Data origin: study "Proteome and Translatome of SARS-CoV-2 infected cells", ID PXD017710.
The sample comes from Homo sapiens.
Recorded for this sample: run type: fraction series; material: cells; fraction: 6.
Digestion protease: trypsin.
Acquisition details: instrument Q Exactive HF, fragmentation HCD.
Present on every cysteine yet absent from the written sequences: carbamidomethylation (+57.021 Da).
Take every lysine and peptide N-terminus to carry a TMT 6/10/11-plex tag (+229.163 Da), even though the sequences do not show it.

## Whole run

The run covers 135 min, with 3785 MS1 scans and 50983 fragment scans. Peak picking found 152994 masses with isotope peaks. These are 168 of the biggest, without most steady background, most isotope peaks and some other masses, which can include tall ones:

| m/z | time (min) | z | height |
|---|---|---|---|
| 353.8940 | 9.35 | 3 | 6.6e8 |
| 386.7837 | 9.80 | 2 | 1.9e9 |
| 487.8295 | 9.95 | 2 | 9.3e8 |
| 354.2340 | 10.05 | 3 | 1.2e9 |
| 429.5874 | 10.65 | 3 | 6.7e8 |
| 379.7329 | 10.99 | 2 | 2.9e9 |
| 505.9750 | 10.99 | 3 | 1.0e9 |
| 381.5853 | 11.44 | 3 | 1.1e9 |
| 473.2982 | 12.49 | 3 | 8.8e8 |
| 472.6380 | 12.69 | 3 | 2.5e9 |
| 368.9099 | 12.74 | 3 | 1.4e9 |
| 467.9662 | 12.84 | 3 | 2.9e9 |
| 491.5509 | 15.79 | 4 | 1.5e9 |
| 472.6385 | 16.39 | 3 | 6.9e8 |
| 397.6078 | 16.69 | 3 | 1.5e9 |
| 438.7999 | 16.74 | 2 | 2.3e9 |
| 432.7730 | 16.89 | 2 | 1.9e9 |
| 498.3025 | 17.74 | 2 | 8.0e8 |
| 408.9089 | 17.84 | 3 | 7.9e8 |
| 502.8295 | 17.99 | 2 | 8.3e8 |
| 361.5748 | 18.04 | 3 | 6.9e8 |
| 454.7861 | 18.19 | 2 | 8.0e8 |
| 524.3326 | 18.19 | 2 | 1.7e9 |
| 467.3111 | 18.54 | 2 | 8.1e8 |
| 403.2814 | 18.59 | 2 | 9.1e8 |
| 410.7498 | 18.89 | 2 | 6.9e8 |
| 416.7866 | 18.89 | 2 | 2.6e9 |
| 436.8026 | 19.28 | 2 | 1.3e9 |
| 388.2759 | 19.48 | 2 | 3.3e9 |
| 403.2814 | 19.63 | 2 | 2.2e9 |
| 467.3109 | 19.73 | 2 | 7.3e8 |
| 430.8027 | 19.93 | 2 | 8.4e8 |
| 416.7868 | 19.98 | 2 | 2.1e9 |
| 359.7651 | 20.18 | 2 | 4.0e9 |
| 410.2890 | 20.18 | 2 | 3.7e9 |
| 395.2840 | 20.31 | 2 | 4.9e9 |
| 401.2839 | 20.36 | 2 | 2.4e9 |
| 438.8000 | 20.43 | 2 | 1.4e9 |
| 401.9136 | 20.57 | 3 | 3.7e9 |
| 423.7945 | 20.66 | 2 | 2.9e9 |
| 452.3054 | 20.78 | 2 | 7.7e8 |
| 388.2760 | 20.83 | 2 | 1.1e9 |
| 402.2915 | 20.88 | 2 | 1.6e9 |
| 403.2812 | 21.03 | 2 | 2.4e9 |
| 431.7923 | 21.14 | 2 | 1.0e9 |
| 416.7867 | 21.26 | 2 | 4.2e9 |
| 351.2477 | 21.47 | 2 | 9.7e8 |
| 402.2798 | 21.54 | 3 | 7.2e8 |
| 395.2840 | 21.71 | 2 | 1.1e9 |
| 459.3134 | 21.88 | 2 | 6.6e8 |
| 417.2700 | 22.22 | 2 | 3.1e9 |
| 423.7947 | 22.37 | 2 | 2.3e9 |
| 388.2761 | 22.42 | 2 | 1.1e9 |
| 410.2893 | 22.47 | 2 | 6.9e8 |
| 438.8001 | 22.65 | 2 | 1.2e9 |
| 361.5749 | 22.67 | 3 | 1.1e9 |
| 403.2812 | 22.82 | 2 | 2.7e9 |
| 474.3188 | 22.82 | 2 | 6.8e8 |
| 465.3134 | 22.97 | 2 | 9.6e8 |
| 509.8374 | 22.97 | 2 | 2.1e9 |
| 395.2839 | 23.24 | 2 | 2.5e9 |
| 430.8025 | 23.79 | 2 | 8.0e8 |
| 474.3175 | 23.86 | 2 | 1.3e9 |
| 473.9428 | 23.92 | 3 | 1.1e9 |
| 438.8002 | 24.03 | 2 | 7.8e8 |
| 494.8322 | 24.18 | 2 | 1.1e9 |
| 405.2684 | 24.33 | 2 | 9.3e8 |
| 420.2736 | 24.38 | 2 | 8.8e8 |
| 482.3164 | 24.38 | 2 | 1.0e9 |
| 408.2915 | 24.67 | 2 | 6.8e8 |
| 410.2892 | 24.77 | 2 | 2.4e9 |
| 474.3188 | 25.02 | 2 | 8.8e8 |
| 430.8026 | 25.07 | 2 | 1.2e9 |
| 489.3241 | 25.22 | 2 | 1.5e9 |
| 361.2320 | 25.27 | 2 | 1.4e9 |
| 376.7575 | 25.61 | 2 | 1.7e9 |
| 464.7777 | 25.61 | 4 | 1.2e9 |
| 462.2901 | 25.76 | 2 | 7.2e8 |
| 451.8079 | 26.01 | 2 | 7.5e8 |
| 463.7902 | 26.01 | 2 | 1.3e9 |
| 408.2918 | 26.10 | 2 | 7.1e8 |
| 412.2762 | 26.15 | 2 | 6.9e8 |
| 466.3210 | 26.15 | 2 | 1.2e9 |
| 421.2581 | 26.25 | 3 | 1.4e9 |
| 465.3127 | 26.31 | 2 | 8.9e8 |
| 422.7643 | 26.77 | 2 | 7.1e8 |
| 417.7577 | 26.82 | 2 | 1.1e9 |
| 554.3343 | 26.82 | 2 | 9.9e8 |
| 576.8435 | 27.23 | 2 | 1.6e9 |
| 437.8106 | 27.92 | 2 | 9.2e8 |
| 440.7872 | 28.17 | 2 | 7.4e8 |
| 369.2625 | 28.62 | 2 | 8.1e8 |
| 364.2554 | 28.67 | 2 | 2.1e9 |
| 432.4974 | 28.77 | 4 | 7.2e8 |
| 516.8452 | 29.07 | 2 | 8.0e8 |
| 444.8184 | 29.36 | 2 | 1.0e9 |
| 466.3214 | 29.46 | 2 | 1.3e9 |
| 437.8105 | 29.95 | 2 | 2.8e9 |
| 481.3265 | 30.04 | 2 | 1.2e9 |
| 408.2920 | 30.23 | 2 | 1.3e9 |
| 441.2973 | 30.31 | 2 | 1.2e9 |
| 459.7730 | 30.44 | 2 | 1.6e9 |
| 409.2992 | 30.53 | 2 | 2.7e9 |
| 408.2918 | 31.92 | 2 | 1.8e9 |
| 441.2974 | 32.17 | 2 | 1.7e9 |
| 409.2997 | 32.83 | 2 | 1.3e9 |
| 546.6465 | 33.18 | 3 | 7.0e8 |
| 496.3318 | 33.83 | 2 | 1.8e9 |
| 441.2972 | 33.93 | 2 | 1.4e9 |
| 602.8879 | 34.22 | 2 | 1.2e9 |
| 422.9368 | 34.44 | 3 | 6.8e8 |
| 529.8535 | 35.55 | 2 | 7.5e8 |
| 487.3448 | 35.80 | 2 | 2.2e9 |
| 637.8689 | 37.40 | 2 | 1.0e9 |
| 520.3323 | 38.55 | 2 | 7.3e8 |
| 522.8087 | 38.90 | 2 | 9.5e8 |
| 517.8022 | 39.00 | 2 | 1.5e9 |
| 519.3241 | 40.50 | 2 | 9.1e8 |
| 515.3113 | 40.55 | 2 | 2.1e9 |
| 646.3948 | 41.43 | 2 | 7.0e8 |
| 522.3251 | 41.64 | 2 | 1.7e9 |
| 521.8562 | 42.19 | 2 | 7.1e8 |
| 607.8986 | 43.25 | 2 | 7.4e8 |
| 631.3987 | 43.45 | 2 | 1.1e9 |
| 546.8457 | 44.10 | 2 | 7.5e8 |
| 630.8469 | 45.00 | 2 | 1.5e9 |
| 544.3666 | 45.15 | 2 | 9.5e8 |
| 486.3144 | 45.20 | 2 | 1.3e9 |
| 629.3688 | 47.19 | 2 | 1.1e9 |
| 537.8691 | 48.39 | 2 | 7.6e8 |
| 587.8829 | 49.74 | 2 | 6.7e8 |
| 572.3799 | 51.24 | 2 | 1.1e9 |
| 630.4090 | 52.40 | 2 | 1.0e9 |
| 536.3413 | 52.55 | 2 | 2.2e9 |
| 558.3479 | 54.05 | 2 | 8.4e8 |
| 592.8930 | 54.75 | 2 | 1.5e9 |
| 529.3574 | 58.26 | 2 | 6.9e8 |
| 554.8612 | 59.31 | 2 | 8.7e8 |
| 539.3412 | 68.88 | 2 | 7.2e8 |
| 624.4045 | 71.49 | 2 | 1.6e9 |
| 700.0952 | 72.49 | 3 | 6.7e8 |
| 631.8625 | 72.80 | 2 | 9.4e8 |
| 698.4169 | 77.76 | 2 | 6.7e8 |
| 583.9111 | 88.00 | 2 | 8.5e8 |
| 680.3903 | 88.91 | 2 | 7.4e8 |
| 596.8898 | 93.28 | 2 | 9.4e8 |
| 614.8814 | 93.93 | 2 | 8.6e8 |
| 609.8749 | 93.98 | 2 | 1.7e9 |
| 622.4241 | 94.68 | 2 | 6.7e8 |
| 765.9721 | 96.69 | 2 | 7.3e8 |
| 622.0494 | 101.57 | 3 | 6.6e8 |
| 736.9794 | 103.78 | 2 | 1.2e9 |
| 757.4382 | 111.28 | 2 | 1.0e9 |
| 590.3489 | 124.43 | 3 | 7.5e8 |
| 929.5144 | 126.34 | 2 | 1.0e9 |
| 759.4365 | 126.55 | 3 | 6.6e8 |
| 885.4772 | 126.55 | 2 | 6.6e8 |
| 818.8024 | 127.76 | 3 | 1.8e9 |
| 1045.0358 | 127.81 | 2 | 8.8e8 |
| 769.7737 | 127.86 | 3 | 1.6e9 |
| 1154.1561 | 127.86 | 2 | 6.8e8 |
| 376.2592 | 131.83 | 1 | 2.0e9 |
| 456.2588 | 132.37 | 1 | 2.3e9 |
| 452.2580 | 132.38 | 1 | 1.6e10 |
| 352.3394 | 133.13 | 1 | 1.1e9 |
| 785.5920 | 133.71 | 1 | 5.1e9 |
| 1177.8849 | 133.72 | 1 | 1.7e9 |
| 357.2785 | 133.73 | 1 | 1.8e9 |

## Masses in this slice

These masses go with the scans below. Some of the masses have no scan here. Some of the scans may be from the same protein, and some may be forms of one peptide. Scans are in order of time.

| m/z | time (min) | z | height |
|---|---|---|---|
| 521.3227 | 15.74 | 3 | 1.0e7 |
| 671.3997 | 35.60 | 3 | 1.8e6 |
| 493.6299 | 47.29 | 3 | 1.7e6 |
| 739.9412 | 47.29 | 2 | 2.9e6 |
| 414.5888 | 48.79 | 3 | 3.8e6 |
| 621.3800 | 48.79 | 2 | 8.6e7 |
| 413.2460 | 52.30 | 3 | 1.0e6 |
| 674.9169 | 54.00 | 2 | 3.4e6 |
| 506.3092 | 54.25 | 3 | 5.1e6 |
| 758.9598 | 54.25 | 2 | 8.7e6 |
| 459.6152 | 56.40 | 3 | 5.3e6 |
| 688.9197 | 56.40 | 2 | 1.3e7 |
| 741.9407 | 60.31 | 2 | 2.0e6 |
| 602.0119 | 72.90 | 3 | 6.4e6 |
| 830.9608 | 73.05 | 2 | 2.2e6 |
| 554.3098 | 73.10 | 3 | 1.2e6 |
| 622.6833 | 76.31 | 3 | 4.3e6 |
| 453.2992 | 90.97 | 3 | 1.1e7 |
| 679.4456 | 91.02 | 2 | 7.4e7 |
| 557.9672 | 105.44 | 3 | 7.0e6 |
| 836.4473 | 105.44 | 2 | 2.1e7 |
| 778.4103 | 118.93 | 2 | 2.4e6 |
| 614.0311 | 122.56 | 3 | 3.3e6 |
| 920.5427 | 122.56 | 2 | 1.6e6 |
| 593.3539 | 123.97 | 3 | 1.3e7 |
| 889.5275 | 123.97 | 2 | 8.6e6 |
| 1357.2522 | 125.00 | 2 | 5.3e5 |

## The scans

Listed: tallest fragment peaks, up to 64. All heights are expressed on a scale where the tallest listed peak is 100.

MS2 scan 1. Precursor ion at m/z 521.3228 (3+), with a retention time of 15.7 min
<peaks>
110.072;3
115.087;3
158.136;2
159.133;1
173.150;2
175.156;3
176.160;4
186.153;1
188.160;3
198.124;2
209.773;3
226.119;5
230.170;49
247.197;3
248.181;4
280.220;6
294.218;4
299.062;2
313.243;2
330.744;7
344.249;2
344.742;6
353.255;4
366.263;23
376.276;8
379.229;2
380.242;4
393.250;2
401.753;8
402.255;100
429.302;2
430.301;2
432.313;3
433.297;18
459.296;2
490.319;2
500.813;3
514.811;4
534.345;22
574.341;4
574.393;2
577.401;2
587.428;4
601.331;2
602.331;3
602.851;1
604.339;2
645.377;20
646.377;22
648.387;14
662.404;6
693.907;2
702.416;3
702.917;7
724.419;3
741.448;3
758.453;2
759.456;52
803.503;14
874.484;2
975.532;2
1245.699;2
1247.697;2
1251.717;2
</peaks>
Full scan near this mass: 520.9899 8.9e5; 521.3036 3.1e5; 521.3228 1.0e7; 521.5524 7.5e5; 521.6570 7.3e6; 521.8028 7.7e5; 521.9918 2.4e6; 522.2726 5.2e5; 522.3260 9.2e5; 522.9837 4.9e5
Sequence: KTDPQTGK (99%)
Source protein: Glycerol-3-phosphate dehydrogenase, mitochondrial (GPD2, P43304)
Annotated peaks: int(PQ-CO) 198.12; int(PQ) 226.12; whole tag 230.17; b1++ 294.22; b2++ 344.74; y1 376.28; b3-H2O++ 393.25; b3++ 402.26; y2 433.30; b5++ 514.81; y3 534.35; b1 587.43; y4-NH3 645.38; y4 662.40; y5-H2O 741.45; y5 759.46; b3 803.50; y6 874.48; y7 975.53

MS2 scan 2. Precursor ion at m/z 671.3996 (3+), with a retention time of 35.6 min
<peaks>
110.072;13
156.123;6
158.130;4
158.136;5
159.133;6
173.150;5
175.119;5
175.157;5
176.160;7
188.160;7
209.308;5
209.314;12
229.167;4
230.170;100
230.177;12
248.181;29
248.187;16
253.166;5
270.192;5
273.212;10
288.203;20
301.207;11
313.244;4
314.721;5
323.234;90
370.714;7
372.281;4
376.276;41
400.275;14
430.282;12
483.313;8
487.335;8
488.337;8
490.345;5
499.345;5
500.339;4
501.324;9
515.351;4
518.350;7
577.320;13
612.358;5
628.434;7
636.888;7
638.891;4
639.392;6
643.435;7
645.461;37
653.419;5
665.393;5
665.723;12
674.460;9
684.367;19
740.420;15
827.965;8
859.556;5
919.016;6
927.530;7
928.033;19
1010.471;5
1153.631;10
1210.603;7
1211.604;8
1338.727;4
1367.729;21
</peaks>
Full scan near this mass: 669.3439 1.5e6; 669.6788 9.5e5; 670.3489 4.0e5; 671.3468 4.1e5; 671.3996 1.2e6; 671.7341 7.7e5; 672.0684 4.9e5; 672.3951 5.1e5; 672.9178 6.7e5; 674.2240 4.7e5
Sequence: no reliable match

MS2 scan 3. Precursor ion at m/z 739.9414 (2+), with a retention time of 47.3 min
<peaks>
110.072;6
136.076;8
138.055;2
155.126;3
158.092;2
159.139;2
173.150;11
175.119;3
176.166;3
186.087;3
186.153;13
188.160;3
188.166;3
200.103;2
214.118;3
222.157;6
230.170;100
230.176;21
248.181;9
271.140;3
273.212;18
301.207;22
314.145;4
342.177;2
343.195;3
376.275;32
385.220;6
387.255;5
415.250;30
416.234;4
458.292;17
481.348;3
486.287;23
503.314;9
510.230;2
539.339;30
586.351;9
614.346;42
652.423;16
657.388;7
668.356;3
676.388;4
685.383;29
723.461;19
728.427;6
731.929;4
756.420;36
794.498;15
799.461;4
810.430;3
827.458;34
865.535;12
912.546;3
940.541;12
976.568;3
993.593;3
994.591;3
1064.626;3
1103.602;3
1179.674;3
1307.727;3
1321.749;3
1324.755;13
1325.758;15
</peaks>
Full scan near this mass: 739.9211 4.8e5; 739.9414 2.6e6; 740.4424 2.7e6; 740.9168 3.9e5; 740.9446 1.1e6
Sequence: ANAQAAALYK (99%)
Source protein: Macrophage-capping protein (CAPG, P40121)
Annotated peaks: imm(Y) 136.08; int(NA-CO) 158.09; int(NA) 186.09; int(AQ) 200.10; int(AAA) 214.12; whole tag 230.17; int(AQA) 271.14; a1 273.21; b1 301.21; int(NAQ) 314.15; int(AQAA) 342.18; y1 376.28; a2 387.26; b2 415.25; a3 458.29; b3 486.29; y2 539.34; a4 586.35; b4 614.35; y3 652.42; a5 657.39; b5-NH3 668.36; b5 685.38; y4 723.46; a6 728.43; b6 756.42; y5 794.50; a7 799.46; b7-NH3 810.43; b7 827.46; y6 865.54; a8 912.55; b8 940.54; y7-NH3 976.57; y7 993.59; y7 isotope 994.59; y8 1064.63; b9 1103.60

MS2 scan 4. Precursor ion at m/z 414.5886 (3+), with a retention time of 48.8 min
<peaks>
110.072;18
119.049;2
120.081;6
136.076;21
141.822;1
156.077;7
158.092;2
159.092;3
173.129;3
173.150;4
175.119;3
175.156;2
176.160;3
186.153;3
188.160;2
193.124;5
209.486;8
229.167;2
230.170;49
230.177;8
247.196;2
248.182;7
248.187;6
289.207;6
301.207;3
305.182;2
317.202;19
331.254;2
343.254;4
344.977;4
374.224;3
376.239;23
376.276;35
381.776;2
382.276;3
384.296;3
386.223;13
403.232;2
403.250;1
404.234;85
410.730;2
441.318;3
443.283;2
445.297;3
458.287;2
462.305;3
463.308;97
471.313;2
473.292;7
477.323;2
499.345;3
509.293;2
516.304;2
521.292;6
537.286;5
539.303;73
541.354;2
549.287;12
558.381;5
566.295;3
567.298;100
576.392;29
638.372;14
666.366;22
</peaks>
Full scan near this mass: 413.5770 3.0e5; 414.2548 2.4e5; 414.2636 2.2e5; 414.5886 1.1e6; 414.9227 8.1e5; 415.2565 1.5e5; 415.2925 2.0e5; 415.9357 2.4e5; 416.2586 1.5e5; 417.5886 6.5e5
Sequence: SSYVLSK (99%)
Source protein: Glycerol-3-phosphate dehydrogenase, mitochondrial (GPD2, P43304)
Annotated peaks: imm(Y) 136.08; whole tag 230.17; a1 289.21; b1 317.20; a2 376.24; y1 376.28; b2-H2O 386.22; b2 404.23; y2-H2O 445.30; y2 463.31; a3 539.30; b3-H2O 549.29; y3-H2O 558.38; b3 567.30; y3 576.39; a4 638.37; b4 666.37

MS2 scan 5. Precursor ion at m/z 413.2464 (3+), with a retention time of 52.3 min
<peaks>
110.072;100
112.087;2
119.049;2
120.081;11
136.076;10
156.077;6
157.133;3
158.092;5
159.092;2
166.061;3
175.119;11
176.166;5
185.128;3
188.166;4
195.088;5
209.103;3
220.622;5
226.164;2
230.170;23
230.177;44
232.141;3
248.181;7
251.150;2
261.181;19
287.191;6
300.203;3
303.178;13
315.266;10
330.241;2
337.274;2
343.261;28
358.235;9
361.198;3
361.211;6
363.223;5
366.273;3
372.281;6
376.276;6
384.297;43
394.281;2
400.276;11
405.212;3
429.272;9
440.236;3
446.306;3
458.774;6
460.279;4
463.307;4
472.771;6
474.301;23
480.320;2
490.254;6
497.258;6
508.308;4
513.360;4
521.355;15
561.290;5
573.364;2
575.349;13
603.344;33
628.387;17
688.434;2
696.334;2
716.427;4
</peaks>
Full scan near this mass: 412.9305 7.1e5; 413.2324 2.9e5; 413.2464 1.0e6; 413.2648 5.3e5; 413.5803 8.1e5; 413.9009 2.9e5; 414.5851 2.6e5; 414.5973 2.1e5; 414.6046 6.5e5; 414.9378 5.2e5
Sequence: GLLDLGHAGR (99%)
Source protein: Germinal-center associated nuclear protein (MCM3AP, O60318)
Annotated peaks: imm(H) 110.07; imm(R-NH3) 112.09; y1-NH3 158.09; y1 175.12; y4++ 220.62; whole tag 230.17; y2 232.14; b1 287.19; y3 303.18; a2 372.28; b2 400.28; y4 440.24; y5 497.26; b3 513.36; b4 628.39

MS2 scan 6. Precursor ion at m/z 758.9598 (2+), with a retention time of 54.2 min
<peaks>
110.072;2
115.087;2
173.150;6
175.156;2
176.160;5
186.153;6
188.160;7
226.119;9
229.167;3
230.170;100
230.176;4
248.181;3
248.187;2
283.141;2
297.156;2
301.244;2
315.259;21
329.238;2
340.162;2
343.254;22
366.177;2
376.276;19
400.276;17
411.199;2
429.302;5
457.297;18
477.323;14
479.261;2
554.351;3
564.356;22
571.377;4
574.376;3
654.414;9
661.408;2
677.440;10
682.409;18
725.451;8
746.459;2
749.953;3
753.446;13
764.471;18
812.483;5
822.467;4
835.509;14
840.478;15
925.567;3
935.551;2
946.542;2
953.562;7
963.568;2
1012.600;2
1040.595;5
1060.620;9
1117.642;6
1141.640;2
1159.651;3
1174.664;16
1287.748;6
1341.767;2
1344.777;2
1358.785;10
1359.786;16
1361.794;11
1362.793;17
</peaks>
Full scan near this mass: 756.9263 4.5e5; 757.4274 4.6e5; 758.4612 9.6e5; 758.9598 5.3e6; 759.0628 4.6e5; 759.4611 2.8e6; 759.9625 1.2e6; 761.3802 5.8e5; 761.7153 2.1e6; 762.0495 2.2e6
Sequence: LGGPQASLSTK (99%)
Source protein: Peroxisomal 2,4-dienoyl-CoA reductase [(3E)-enoyl-CoA-producing] (DECR2, Q9NUI1)
Annotated peaks: int(PQ) 226.12; whole tag 230.17; int(GPQ) 283.14; int(PQA) 297.16; a1 315.26; int(GGPQ) 340.16; b1 343.25; y1 376.28; b2 400.28; a3 429.30; b3 457.30; y2 477.32; b4 554.35; y3 564.36; a5 654.41; y4 677.44; b5 682.41; a6 725.45; y5-H2O 746.46; precursor-H2O++ 749.95; b6 753.45; y5 764.47; a7 812.48; b7-H2O 822.47; y6 835.51; b7 840.48; a8 925.57; b8-H2O 935.55; y7-NH3 946.54; b8 953.56; y7 963.57; a9 1012.60; b9 1040.60; y8 1060.62; y9 1117.64; b10 1141.64; y10 1174.66

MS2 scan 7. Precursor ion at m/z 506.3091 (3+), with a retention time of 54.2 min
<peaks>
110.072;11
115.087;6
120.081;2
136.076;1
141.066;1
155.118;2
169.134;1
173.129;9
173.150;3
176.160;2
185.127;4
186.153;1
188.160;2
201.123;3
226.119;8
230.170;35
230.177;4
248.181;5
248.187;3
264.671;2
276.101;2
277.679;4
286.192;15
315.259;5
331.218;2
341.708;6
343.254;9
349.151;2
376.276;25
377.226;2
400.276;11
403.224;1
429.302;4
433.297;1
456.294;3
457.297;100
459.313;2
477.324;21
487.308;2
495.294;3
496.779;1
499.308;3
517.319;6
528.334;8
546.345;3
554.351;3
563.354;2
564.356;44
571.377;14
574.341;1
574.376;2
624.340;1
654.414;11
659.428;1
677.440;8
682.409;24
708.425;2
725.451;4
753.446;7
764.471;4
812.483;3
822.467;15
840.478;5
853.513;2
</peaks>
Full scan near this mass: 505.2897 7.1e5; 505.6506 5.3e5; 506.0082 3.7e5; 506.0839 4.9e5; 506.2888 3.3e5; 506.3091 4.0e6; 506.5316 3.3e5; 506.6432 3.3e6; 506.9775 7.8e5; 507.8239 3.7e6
The same neutral mass as scan 6, in a different charge state and at about the same time. The peaks in common include scan 6's b5, b6, b7, y1, y2, y3, y4 and y5.
Sequence: LGGPQASLSTK (99%)
Source protein: Peroxisomal 2,4-dienoyl-CoA reductase [(3E)-enoyl-CoA-producing] (DECR2, Q9NUI1)
Annotated peaks: int(SL-CO) 173.13; int(SL) 201.12; int(PQ) 226.12; whole tag 230.17; a1 315.26; b1 343.25; y1 376.28; b2 400.28; a3 429.30; b3 457.30; y2-H2O 459.31; y2 477.32; y3-H2O 546.35; b4 554.35; y3 564.36; a5 654.41; y4-H2O 659.43; y4 677.44; b5 682.41; a6 725.45; b6 753.45; y5 764.47; a7 812.48; b7-H2O 822.47; b7 840.48

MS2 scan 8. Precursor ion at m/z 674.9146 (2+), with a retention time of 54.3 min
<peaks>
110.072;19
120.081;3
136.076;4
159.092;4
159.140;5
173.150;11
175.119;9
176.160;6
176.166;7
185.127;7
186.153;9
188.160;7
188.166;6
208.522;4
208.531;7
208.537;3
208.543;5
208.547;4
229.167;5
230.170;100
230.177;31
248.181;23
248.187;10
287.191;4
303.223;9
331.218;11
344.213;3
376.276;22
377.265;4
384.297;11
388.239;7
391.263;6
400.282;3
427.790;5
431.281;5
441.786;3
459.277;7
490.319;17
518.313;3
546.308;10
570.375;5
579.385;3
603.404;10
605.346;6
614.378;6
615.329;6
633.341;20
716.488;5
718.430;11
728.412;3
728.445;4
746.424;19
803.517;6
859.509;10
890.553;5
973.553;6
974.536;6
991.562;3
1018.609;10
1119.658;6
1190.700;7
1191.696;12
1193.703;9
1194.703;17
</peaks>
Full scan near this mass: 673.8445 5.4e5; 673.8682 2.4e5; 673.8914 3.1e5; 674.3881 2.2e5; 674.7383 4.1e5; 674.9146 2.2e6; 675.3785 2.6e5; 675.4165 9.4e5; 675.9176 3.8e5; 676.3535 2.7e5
Sequence: TGASSLLNK (99%)
Source protein: Germinal-center associated nuclear protein (MCM3AP, O60318)
Annotated peaks: whole tag 230.17; a1 303.22; b1 331.22; y1 376.28; b2 388.24; a3 431.28; b3 459.28; y2 490.32; a4 518.31; b4 546.31; y3 603.40; a5 605.35; b5-H2O 615.33; b5 633.34; y4 716.49; a6 718.43; b6-H2O 728.41; b6 746.42; y5 803.52; b7 859.51; y6 890.55; b8 973.55; y8 1018.61

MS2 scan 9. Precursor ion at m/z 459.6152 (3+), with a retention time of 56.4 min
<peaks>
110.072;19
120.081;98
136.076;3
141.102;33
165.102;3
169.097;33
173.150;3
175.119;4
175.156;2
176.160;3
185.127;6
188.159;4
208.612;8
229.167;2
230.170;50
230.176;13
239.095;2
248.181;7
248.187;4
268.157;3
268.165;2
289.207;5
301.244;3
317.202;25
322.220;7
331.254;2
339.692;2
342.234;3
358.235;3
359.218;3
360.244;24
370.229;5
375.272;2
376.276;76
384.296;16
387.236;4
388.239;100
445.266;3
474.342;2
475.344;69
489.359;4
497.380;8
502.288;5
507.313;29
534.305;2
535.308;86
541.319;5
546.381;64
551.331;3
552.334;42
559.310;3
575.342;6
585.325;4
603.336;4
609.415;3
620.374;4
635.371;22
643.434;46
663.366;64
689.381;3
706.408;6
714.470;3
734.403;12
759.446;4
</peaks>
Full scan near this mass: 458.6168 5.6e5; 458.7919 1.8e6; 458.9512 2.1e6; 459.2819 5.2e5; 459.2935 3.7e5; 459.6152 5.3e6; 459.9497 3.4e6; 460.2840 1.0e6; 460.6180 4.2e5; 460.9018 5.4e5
Sequence: SAFQAPAVK (99%)
Source protein: Translocating chain-associated membrane protein 1 (TRAM1, Q15629)
Annotated peaks: imm(F) 120.08; int(AP-CO) 141.10; int(AP) 169.10; whole tag 230.17; int(PAV) 268.17; a1 289.21; b1 317.20; y4++ 322.22; a2 360.24; b2-H2O 370.23; y1 376.28; b2 388.24; y2 475.34; a3 507.31; b3 535.31; y3 546.38; a4 635.37; y4 643.43; b4 663.37; a5 706.41; y5 714.47; b5 734.40

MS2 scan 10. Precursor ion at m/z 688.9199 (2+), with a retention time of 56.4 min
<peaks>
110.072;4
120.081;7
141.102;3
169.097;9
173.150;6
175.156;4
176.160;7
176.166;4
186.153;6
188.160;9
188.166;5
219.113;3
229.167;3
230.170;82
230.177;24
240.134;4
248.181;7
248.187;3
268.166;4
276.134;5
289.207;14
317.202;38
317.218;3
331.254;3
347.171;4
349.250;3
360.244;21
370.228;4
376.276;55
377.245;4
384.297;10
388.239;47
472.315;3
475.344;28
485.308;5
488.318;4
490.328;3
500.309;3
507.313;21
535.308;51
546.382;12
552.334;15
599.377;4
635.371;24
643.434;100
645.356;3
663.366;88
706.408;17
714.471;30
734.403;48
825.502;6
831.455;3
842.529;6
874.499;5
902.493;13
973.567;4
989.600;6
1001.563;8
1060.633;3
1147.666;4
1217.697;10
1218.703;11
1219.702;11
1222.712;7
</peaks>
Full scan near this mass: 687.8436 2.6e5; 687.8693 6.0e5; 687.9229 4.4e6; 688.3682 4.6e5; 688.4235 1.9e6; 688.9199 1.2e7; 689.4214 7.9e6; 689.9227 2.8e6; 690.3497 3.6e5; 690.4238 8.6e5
The same neutral mass as scan 9, in a different charge state and at about the same time. Shared peaks include scan 9's b3, b4, b5, y1, y2, y3, y4 and y5.
Sequence: SAFQAPAVK (99%)
Source protein: Translocating chain-associated membrane protein 1 (TRAM1, Q15629)
Annotated peaks: imm(F) 120.08; int(AP-CO) 141.10; int(AP) 169.10; int(AF) 219.11; whole tag 230.17; int(APA) 240.13; int(PAV) 268.17; int(FQ) 276.13; a1 289.21; b1 317.20; int(AFQ) 347.17; a2 360.24; b2-H2O 370.23; y1 376.28; b2 388.24; y2 475.34; a3 507.31; b3 535.31; y3 546.38; a4 635.37; y4 643.43; b4-H2O 645.36; b4 663.37; a5 706.41; y5 714.47; b5 734.40; y6-NH3 825.50; b6 831.46; y6 842.53; a7 874.50; b7 902.49; a8 973.57; y7 989.60; b8 1001.56; y8 1060.63

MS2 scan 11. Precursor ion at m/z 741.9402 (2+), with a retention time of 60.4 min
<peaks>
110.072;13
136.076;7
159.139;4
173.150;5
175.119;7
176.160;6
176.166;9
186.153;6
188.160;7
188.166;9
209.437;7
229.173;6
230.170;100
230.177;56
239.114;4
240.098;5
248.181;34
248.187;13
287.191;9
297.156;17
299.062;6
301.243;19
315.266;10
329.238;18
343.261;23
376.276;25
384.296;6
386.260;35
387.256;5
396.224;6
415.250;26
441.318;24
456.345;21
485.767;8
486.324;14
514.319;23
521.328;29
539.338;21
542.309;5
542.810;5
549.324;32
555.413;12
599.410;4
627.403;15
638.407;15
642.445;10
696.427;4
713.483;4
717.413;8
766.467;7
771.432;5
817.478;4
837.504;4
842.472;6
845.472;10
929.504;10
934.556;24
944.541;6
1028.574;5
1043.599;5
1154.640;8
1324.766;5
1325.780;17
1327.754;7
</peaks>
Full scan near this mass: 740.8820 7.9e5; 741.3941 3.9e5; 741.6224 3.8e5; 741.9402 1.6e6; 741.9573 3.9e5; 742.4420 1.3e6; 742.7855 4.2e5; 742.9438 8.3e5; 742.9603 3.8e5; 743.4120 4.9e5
Sequence: VGYPAQVYK (99%)
Source protein: Signal-induced proliferation-associated 1-like protein 3 (SIPA1L3, O60292)
Annotated peaks: imm(Y) 136.08; whole tag 230.17; int(PAQ) 297.16; a1 301.24; b1 329.24; y1 376.28; b2 386.26; int(PAQV) 396.22; a3 521.33; y2 539.34; b3 549.32; y3 638.41; b5 717.41; y4 766.47; a6 817.48; y5 837.50; b6 845.47; y6 934.56; b7 944.54; y8 1154.64

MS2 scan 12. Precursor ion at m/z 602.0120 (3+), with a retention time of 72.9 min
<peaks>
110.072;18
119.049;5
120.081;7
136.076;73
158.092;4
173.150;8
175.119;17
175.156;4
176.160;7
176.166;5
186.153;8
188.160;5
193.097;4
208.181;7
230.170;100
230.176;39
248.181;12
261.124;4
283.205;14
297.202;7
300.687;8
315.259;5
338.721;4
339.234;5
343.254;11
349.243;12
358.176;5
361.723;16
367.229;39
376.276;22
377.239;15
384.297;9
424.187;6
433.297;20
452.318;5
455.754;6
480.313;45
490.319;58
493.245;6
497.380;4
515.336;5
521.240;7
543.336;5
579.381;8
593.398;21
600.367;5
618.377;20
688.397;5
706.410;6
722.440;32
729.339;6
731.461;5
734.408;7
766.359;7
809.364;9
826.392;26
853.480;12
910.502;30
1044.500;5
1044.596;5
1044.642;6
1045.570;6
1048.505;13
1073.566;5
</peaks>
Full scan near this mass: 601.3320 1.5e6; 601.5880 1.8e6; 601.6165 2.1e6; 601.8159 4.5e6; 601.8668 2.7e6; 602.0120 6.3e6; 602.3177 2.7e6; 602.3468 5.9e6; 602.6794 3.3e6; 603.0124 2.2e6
Sequence: HLIEMGYLQGGK (99%)
Source protein: N-acylneuraminate cytidylyltransferase (CMAS, Q8NFW8)
Annotated peaks: imm(H) 110.07; imm(Y) 136.08; whole tag 230.17; b3++ 297.20; a1 339.23; b4++ 361.72; b1 367.23; y1 376.28; y2 433.30; a2 452.32; b6++ 455.75; b2 480.31; y3 490.32; b3 593.40; y4-H2O 600.37; y4 618.38; b4 722.44; y5 731.46; b5 853.48; b6 910.50; a7 1045.57; b7 1073.57

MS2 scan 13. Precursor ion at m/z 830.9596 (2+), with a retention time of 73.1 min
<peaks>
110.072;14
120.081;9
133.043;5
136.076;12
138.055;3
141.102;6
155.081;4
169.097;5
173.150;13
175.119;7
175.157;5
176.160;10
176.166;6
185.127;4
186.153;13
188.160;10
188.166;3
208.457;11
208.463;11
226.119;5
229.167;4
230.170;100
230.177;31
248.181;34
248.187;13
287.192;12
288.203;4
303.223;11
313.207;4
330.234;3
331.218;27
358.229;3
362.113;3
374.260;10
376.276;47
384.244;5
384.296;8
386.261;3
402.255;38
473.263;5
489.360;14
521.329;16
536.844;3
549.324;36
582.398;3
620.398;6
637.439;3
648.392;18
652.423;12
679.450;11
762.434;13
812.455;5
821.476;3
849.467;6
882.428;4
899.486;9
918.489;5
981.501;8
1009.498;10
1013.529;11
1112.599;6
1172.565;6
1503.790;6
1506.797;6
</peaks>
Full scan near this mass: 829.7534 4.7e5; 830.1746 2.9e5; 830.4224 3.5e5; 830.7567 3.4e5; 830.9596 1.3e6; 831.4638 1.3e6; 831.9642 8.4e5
Sequence: TAFVNSCYIK (99%)
Source protein: Large ribosomal subunit protein mL44 (MRPL44, Q9H9J2)
Annotated peaks: imm(F) 120.08; imm(C(cam)) 133.04; imm(Y) 136.08; whole tag 230.17; a1 303.22; b1 331.22; int(NSC) 362.11; a2 374.26; y1 376.28; b2-H2O 384.24; b2 402.26; y2 489.36; a3 521.33; b3 549.32; a4 620.40; b4 648.39; y3 652.42; b5 762.43; y4 812.46; a6 821.48; b6 849.47; y5 899.49; a7 981.50; b7 1009.50; y6 1013.53; y7 1112.60; b8 1172.57

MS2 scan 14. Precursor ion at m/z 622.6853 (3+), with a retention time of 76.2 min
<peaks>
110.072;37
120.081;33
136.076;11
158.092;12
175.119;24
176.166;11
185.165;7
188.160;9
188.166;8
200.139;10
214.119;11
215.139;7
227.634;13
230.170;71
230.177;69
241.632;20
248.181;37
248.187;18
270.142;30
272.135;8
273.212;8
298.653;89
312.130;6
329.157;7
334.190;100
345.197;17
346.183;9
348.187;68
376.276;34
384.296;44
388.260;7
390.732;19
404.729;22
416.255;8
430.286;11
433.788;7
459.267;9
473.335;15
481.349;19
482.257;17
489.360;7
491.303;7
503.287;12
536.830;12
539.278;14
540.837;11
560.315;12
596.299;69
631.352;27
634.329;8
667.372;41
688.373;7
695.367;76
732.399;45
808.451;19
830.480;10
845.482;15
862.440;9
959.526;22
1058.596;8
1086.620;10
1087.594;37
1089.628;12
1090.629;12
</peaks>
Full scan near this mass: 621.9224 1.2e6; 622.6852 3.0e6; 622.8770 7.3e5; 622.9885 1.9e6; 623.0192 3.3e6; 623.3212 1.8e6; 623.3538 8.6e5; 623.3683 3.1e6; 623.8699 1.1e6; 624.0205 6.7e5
Sequence: DHGGVIVNITATLGNR (99%)
Source protein: Peroxisomal 2,4-dienoyl-CoA reductase [(3E)-enoyl-CoA-producing] (DECR2, Q9NUI1)
Annotated peaks: imm(H) 110.07; y1-NH3 158.09; y1 175.12; int(VN) 214.12; int(IT) 215.14; whole tag 230.17; b2++ 241.63; b3++ 270.14; y2-NH3 272.14; b4++ 298.65; y3-NH3 329.16; b1 345.20; y3 346.18; b5++ 348.19; b6++ 404.73; y4 459.27; b2 482.26; b3 539.28; y5 560.32; b4 596.30; y6 631.35; a5 667.37; b5 695.37; y7 732.40; b6 808.45; y8 845.48; y9 959.53; y10 1058.60

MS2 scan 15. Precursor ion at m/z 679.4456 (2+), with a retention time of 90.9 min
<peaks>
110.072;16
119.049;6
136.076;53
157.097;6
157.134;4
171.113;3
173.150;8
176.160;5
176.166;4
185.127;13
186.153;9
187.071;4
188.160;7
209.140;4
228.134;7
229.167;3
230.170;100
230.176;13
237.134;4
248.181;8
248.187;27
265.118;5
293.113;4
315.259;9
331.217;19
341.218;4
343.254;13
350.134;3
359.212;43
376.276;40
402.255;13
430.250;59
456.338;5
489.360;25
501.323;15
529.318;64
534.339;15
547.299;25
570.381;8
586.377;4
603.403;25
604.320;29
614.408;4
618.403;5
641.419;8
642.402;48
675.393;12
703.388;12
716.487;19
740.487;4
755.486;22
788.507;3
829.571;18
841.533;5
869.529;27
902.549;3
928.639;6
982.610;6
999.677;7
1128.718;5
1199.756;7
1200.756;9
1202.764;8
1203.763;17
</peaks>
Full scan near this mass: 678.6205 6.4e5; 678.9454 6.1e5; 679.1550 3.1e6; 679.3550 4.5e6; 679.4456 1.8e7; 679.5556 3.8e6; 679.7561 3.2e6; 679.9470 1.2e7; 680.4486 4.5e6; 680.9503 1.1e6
Sequence: EAVLLNLK (99%)
Source protein: Large ribosomal subunit protein mL44 (MRPL44, Q9H9J2)
Annotated peaks: int(AV) 171.11; int(LN) 228.13; whole tag 230.17; a1 331.22; int(LLN) 341.22; b1 359.21; y1 376.28; a2 402.26; b2 430.25; y2 489.36; a3 501.32; b3 529.32; y3-NH3 586.38; y3 603.40; a4 614.41; b4 642.40; y4 716.49; b5 755.49; y5 829.57; a6 841.53; b6 869.53; y6 928.64; b7 982.61; y7 999.68

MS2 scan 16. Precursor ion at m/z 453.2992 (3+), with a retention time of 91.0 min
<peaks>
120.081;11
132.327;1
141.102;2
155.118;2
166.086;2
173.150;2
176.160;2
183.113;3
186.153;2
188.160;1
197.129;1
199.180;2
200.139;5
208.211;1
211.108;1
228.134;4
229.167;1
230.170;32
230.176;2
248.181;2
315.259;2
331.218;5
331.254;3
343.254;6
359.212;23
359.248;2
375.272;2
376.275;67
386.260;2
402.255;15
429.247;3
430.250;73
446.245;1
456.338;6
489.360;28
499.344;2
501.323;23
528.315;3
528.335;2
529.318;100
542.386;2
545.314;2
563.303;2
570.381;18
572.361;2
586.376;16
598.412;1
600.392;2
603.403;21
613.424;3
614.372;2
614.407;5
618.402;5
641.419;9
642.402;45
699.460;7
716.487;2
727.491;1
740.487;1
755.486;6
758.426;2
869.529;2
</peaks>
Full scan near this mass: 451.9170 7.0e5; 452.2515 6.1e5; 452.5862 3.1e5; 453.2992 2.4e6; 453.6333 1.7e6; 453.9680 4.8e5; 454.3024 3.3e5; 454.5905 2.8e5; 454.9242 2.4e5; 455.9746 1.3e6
The same neutral mass as scan 15, in a different charge state and at about the same time. Shared peaks include that scan's b3, b4, b5, b6, y1, y2, y3 and y4.
Sequence: EAVLLNLK (99%)
Source protein: Large ribosomal subunit protein mL44 (MRPL44, Q9H9J2)
Annotated peaks: int(LN-CO) 200.14; int(LN) 228.13; whole tag 230.17; a1 331.22; b1 359.21; y1-NH3 359.25; y1 376.28; a2 402.26; b2 430.25; y2 489.36; a3 501.32; b3 529.32; y3-NH3 586.38; y3 603.40; a4 614.41; b4 642.40; y4-NH3 699.46; y4 716.49; a5 727.49; b5 755.49; b6 869.53

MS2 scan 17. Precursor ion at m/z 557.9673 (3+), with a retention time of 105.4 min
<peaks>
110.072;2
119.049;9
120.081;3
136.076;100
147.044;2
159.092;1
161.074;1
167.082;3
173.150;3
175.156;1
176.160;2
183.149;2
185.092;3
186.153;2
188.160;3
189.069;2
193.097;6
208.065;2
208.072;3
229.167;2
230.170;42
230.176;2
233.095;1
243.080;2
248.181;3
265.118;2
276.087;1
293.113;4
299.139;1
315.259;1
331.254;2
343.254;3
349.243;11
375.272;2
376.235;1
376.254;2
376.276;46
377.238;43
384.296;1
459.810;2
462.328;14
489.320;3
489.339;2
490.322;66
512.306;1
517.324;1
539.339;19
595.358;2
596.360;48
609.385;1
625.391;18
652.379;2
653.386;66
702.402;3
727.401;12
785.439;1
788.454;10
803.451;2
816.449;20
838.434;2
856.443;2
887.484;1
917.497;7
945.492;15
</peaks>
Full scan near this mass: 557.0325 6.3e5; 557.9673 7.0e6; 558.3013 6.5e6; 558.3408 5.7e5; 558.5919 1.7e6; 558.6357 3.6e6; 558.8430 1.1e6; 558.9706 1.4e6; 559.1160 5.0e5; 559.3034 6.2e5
Sequence: FLYYEMGYK (99%)
Source protein: Glycerol-3-phosphate dehydrogenase, mitochondrial (GPD2, P43304)
Annotated peaks: imm(F) 120.08; imm(Y) 136.08; int(MG-CO) 161.07; int(MG) 189.07; whole tag 230.17; int(YE-CO) 265.12; int(YE) 293.11; a1 349.24; y1 376.28; b1 377.24; a2 462.33; b2 490.32; y2 539.34; y3 596.36; a3 625.39; b3 653.39; y4 727.40; a4 788.45; b4 816.45; y5-H2O 838.43; y5 856.44; a5 917.50; b5 945.49

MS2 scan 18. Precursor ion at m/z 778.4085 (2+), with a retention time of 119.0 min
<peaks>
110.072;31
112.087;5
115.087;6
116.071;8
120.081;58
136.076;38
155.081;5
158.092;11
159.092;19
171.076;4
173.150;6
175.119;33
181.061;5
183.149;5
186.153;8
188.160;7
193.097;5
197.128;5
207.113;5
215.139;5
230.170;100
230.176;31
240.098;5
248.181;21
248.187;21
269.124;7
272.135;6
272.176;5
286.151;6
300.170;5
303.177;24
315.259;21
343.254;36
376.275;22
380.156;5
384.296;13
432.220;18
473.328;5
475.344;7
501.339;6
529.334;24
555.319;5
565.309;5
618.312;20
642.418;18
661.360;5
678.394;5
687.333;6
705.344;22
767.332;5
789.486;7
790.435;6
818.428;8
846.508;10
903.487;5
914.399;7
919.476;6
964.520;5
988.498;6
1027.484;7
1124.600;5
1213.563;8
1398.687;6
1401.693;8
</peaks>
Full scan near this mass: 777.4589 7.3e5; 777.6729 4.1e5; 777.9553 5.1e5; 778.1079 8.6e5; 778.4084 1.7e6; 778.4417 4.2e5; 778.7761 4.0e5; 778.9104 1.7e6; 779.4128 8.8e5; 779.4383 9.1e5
Sequence: LWLFGYDEQR (99%)
Source protein: Ubiquitin-like-conjugating enzyme ATG3 (ATG3, Q9NT62)
Annotated peaks: imm(R-NH3) 112.09; imm(F) 120.08; imm(Y) 136.08; y1-NH3 158.09; imm(W) 159.09; y1 175.12; whole tag 230.17; int(WL-CO) 272.18; y2-NH3 286.15; int(WL) 300.17; y2 303.18; a1 315.26; b1 343.25; y3 432.22; a2 501.34; b2 529.33; b3 642.42; y6 767.33; b4 789.49; b5 846.51; y7 914.40; y8 1027.48; b7 1124.60; y9 1213.56

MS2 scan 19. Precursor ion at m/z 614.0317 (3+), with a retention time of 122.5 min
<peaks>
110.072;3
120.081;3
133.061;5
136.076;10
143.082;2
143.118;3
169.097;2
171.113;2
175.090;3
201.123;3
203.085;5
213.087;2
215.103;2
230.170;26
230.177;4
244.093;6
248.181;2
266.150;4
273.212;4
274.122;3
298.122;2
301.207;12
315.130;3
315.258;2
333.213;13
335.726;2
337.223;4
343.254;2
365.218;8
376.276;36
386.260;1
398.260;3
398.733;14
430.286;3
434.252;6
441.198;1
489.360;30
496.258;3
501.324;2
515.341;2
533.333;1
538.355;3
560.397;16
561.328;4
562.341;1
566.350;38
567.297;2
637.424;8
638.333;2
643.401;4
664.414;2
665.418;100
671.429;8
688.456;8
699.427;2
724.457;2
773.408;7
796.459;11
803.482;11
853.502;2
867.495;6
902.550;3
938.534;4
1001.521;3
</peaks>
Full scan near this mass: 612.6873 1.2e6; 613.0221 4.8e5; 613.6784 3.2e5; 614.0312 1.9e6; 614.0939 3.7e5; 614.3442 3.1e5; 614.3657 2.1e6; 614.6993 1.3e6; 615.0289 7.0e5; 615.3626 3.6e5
Sequence: APPAVMAAVDQALK (99%)
Source protein: Peroxisomal 2,4-dienoyl-CoA reductase [(3E)-enoyl-CoA-producing] (DECR2, Q9NUI1)
Annotated peaks: int(AA) 143.08; int(AV-CO) 143.12; int(PA) 169.10; int(AV) 171.11; int(MA-CO) 175.09; int(MA) 203.09; int(VD) 215.10; whole tag 230.17; int(DQ) 244.09; int(PPA) 266.15; a1 273.21; int(MAA) 274.12; b1 301.21; int(DQA) 315.13; int(PPAV) 365.22; y1 376.28; b2 398.26; y2 489.36; int(PPAVM) 496.26; a4 538.36; y3 560.40; b4 566.35; int(PPAVMA) 567.30; a5 637.42; b5 665.42; y4-NH3 671.43; y4 688.46; b6 796.46; y5 803.48; b7 867.50; y6 902.55; b8 938.53

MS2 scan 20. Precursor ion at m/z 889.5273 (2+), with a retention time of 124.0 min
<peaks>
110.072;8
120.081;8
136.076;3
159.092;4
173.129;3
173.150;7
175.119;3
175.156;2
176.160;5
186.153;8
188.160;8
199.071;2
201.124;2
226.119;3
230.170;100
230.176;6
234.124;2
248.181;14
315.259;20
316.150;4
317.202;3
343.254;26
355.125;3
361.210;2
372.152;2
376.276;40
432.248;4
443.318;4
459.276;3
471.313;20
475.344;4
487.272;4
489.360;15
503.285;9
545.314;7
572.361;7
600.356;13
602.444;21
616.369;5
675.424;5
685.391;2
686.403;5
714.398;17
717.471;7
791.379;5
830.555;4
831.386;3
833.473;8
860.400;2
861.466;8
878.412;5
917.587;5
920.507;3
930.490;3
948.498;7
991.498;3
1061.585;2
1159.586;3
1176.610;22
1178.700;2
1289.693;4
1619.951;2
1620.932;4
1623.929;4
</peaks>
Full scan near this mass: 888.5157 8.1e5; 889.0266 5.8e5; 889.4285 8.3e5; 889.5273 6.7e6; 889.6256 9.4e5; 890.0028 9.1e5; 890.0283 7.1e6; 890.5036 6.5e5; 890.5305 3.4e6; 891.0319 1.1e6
Sequence: LQENFSLDLLK (99%)
Source protein: Large ribosomal subunit protein mL44 (MRPL44, Q9H9J2)
Annotated peaks: imm(F) 120.08; int(SL-CO) 173.13; int(SL) 201.12; whole tag 230.17; a1 315.26; int(SLD) 316.15; b1 343.25; int(QEN) 372.15; y1 376.28; a2 443.32; b2 471.31; y2 489.36; a3 572.36; b3 600.36; y3 602.44; a4 686.40; b4 714.40; y4 717.47; y5 830.56; a5 833.47; b5 861.47; y6 917.59; a6 920.51; b6-H2O 930.49; b6 948.50; b7 1061.59; b8-NH3 1159.59; b8 1176.61; y8 1178.70; b9 1289.69
Probable second peptide in the scan: SLDMDSIIAEVK [z=2] - y2 475.34; b3 545.31; y4 675.42; b5 791.38; b6 878.41; b7 991.50

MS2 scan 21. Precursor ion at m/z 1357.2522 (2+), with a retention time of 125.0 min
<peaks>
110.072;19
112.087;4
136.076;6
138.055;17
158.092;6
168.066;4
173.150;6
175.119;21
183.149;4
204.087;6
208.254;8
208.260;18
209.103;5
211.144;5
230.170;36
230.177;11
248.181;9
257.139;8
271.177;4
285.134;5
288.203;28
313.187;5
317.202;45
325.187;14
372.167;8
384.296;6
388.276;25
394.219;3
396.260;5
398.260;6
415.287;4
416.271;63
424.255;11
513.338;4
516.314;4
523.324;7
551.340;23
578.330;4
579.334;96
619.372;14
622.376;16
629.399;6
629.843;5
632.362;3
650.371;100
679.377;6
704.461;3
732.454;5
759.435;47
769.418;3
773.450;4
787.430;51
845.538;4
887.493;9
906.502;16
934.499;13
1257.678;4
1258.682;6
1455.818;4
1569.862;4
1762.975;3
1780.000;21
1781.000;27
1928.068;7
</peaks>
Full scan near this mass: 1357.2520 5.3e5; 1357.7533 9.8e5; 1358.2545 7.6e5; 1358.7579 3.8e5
Sequence: SVYAHFPINVVIQENGSLVEIR (99%)
Source protein: Large ribosomal subunit protein uL6 (RPL9, P32969)
Annotated peaks: imm(H) 110.07; imm(R-NH3) 112.09; imm(Y) 136.08; y1-NH3 158.09; y1 175.12; int(PI-CO) 183.15; int(AH) 209.10; int(PI) 211.14; whole tag 230.17; int(HF-CO) 257.14; y2-NH3 271.18; int(HF) 285.13; y2 288.20; int(NVV) 313.19; b1 317.20; int(PIN) 325.19; int(YAH) 372.17; a2 388.28; b2-H2O 398.26; b2 416.27; int(PINV) 424.26; y4 516.31; int(PINVV) 523.32; a3 551.34; b3 579.33; a4 622.38; y5 629.40; b4-H2O 632.36; b4 650.37; a5 759.44; b5-H2O 769.42; y7 773.45; b5 787.43; y8 887.49; a6 906.50; b6 934.50; y11 1257.68; b9 1258.68; y13 1455.82; y14 1569.86; y16-NH3 1762.98; y16 1780.00; y16 isotope 1781.00

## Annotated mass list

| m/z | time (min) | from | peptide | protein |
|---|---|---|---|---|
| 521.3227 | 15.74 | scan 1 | KTDPQTGK | GPD2 |
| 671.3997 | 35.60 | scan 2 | unknown | - |
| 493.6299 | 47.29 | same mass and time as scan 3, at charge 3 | ANAQAAALYK | CAPG |
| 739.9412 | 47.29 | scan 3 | ANAQAAALYK | CAPG |
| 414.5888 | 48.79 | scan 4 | SSYVLSK | GPD2 |
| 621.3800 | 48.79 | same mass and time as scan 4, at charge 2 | SSYVLSK | GPD2 |
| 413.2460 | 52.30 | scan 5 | GLLDLGHAGR | MCM3AP |
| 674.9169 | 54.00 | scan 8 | TGASSLLNK | MCM3AP |
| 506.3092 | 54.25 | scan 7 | LGGPQASLSTK | DECR2 |
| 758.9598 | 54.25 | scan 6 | LGGPQASLSTK | DECR2 |
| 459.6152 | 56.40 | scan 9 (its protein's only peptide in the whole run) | SAFQAPAVK | TRAM1 (rests on one peptide) |
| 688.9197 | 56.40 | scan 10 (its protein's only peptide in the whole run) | SAFQAPAVK | TRAM1 (rests on one peptide) |
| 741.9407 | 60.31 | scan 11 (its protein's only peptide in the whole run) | VGYPAQVYK | SIPA1L3 (rests on one peptide) |
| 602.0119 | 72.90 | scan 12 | HLIEMGYLQGGK | CMAS |
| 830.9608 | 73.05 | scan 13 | TAFVNSCYIK | MRPL44 |
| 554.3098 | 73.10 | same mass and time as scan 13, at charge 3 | TAFVNSCYIK | MRPL44 |
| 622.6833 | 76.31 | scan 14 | DHGGVIVNITATLGNR | DECR2 |
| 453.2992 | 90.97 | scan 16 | EAVLLNLK | MRPL44 |
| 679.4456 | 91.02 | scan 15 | EAVLLNLK | MRPL44 |
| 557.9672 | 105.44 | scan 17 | FLYYEMGYK | GPD2 |
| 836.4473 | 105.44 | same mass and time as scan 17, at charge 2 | FLYYEMGYK | GPD2 |
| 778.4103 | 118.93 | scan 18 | LWLFGYDEQR | ATG3 |
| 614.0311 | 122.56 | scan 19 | APPAVMAAVDQALK | DECR2 |
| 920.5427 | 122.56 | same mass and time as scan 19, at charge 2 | APPAVMAAVDQALK | DECR2 |
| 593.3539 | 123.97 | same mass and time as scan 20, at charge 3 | LQENFSLDLLK | MRPL44 |
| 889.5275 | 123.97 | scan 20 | LQENFSLDLLK | MRPL44 |
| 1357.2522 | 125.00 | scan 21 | SVYAHFPINVVIQENGSLVEIR | RPL9 |

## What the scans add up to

- Scans 1, 4 and 17: 3 peptides of Glycerol-3-phosphate dehydrogenase, mitochondrial (GPD2, P43304). These scans cover residues 191-197, 255-262 and 598-606 of its 727 residues.
- Scans 5 and 8: 2 peptides of Germinal-center associated nuclear protein (MCM3AP, O60318). These scans cover residues 547-555 and 1295-1304 of its 1980 residues.
- Scans 6, 7, 14 and 19: 3 peptides of Peroxisomal 2,4-dienoyl-CoA reductase [(3E)-enoyl-CoA-producing] (DECR2, Q9NUI1). These scans cover residues 89-102, 155-170 and 220-230 of its 292 residues.
- Scans 13, 15, 16 and 20: 3 peptides of Large ribosomal subunit protein mL44 (MRPL44, Q9H9J2). These scans cover residues 79-99 and 113-120 of its 332 residues.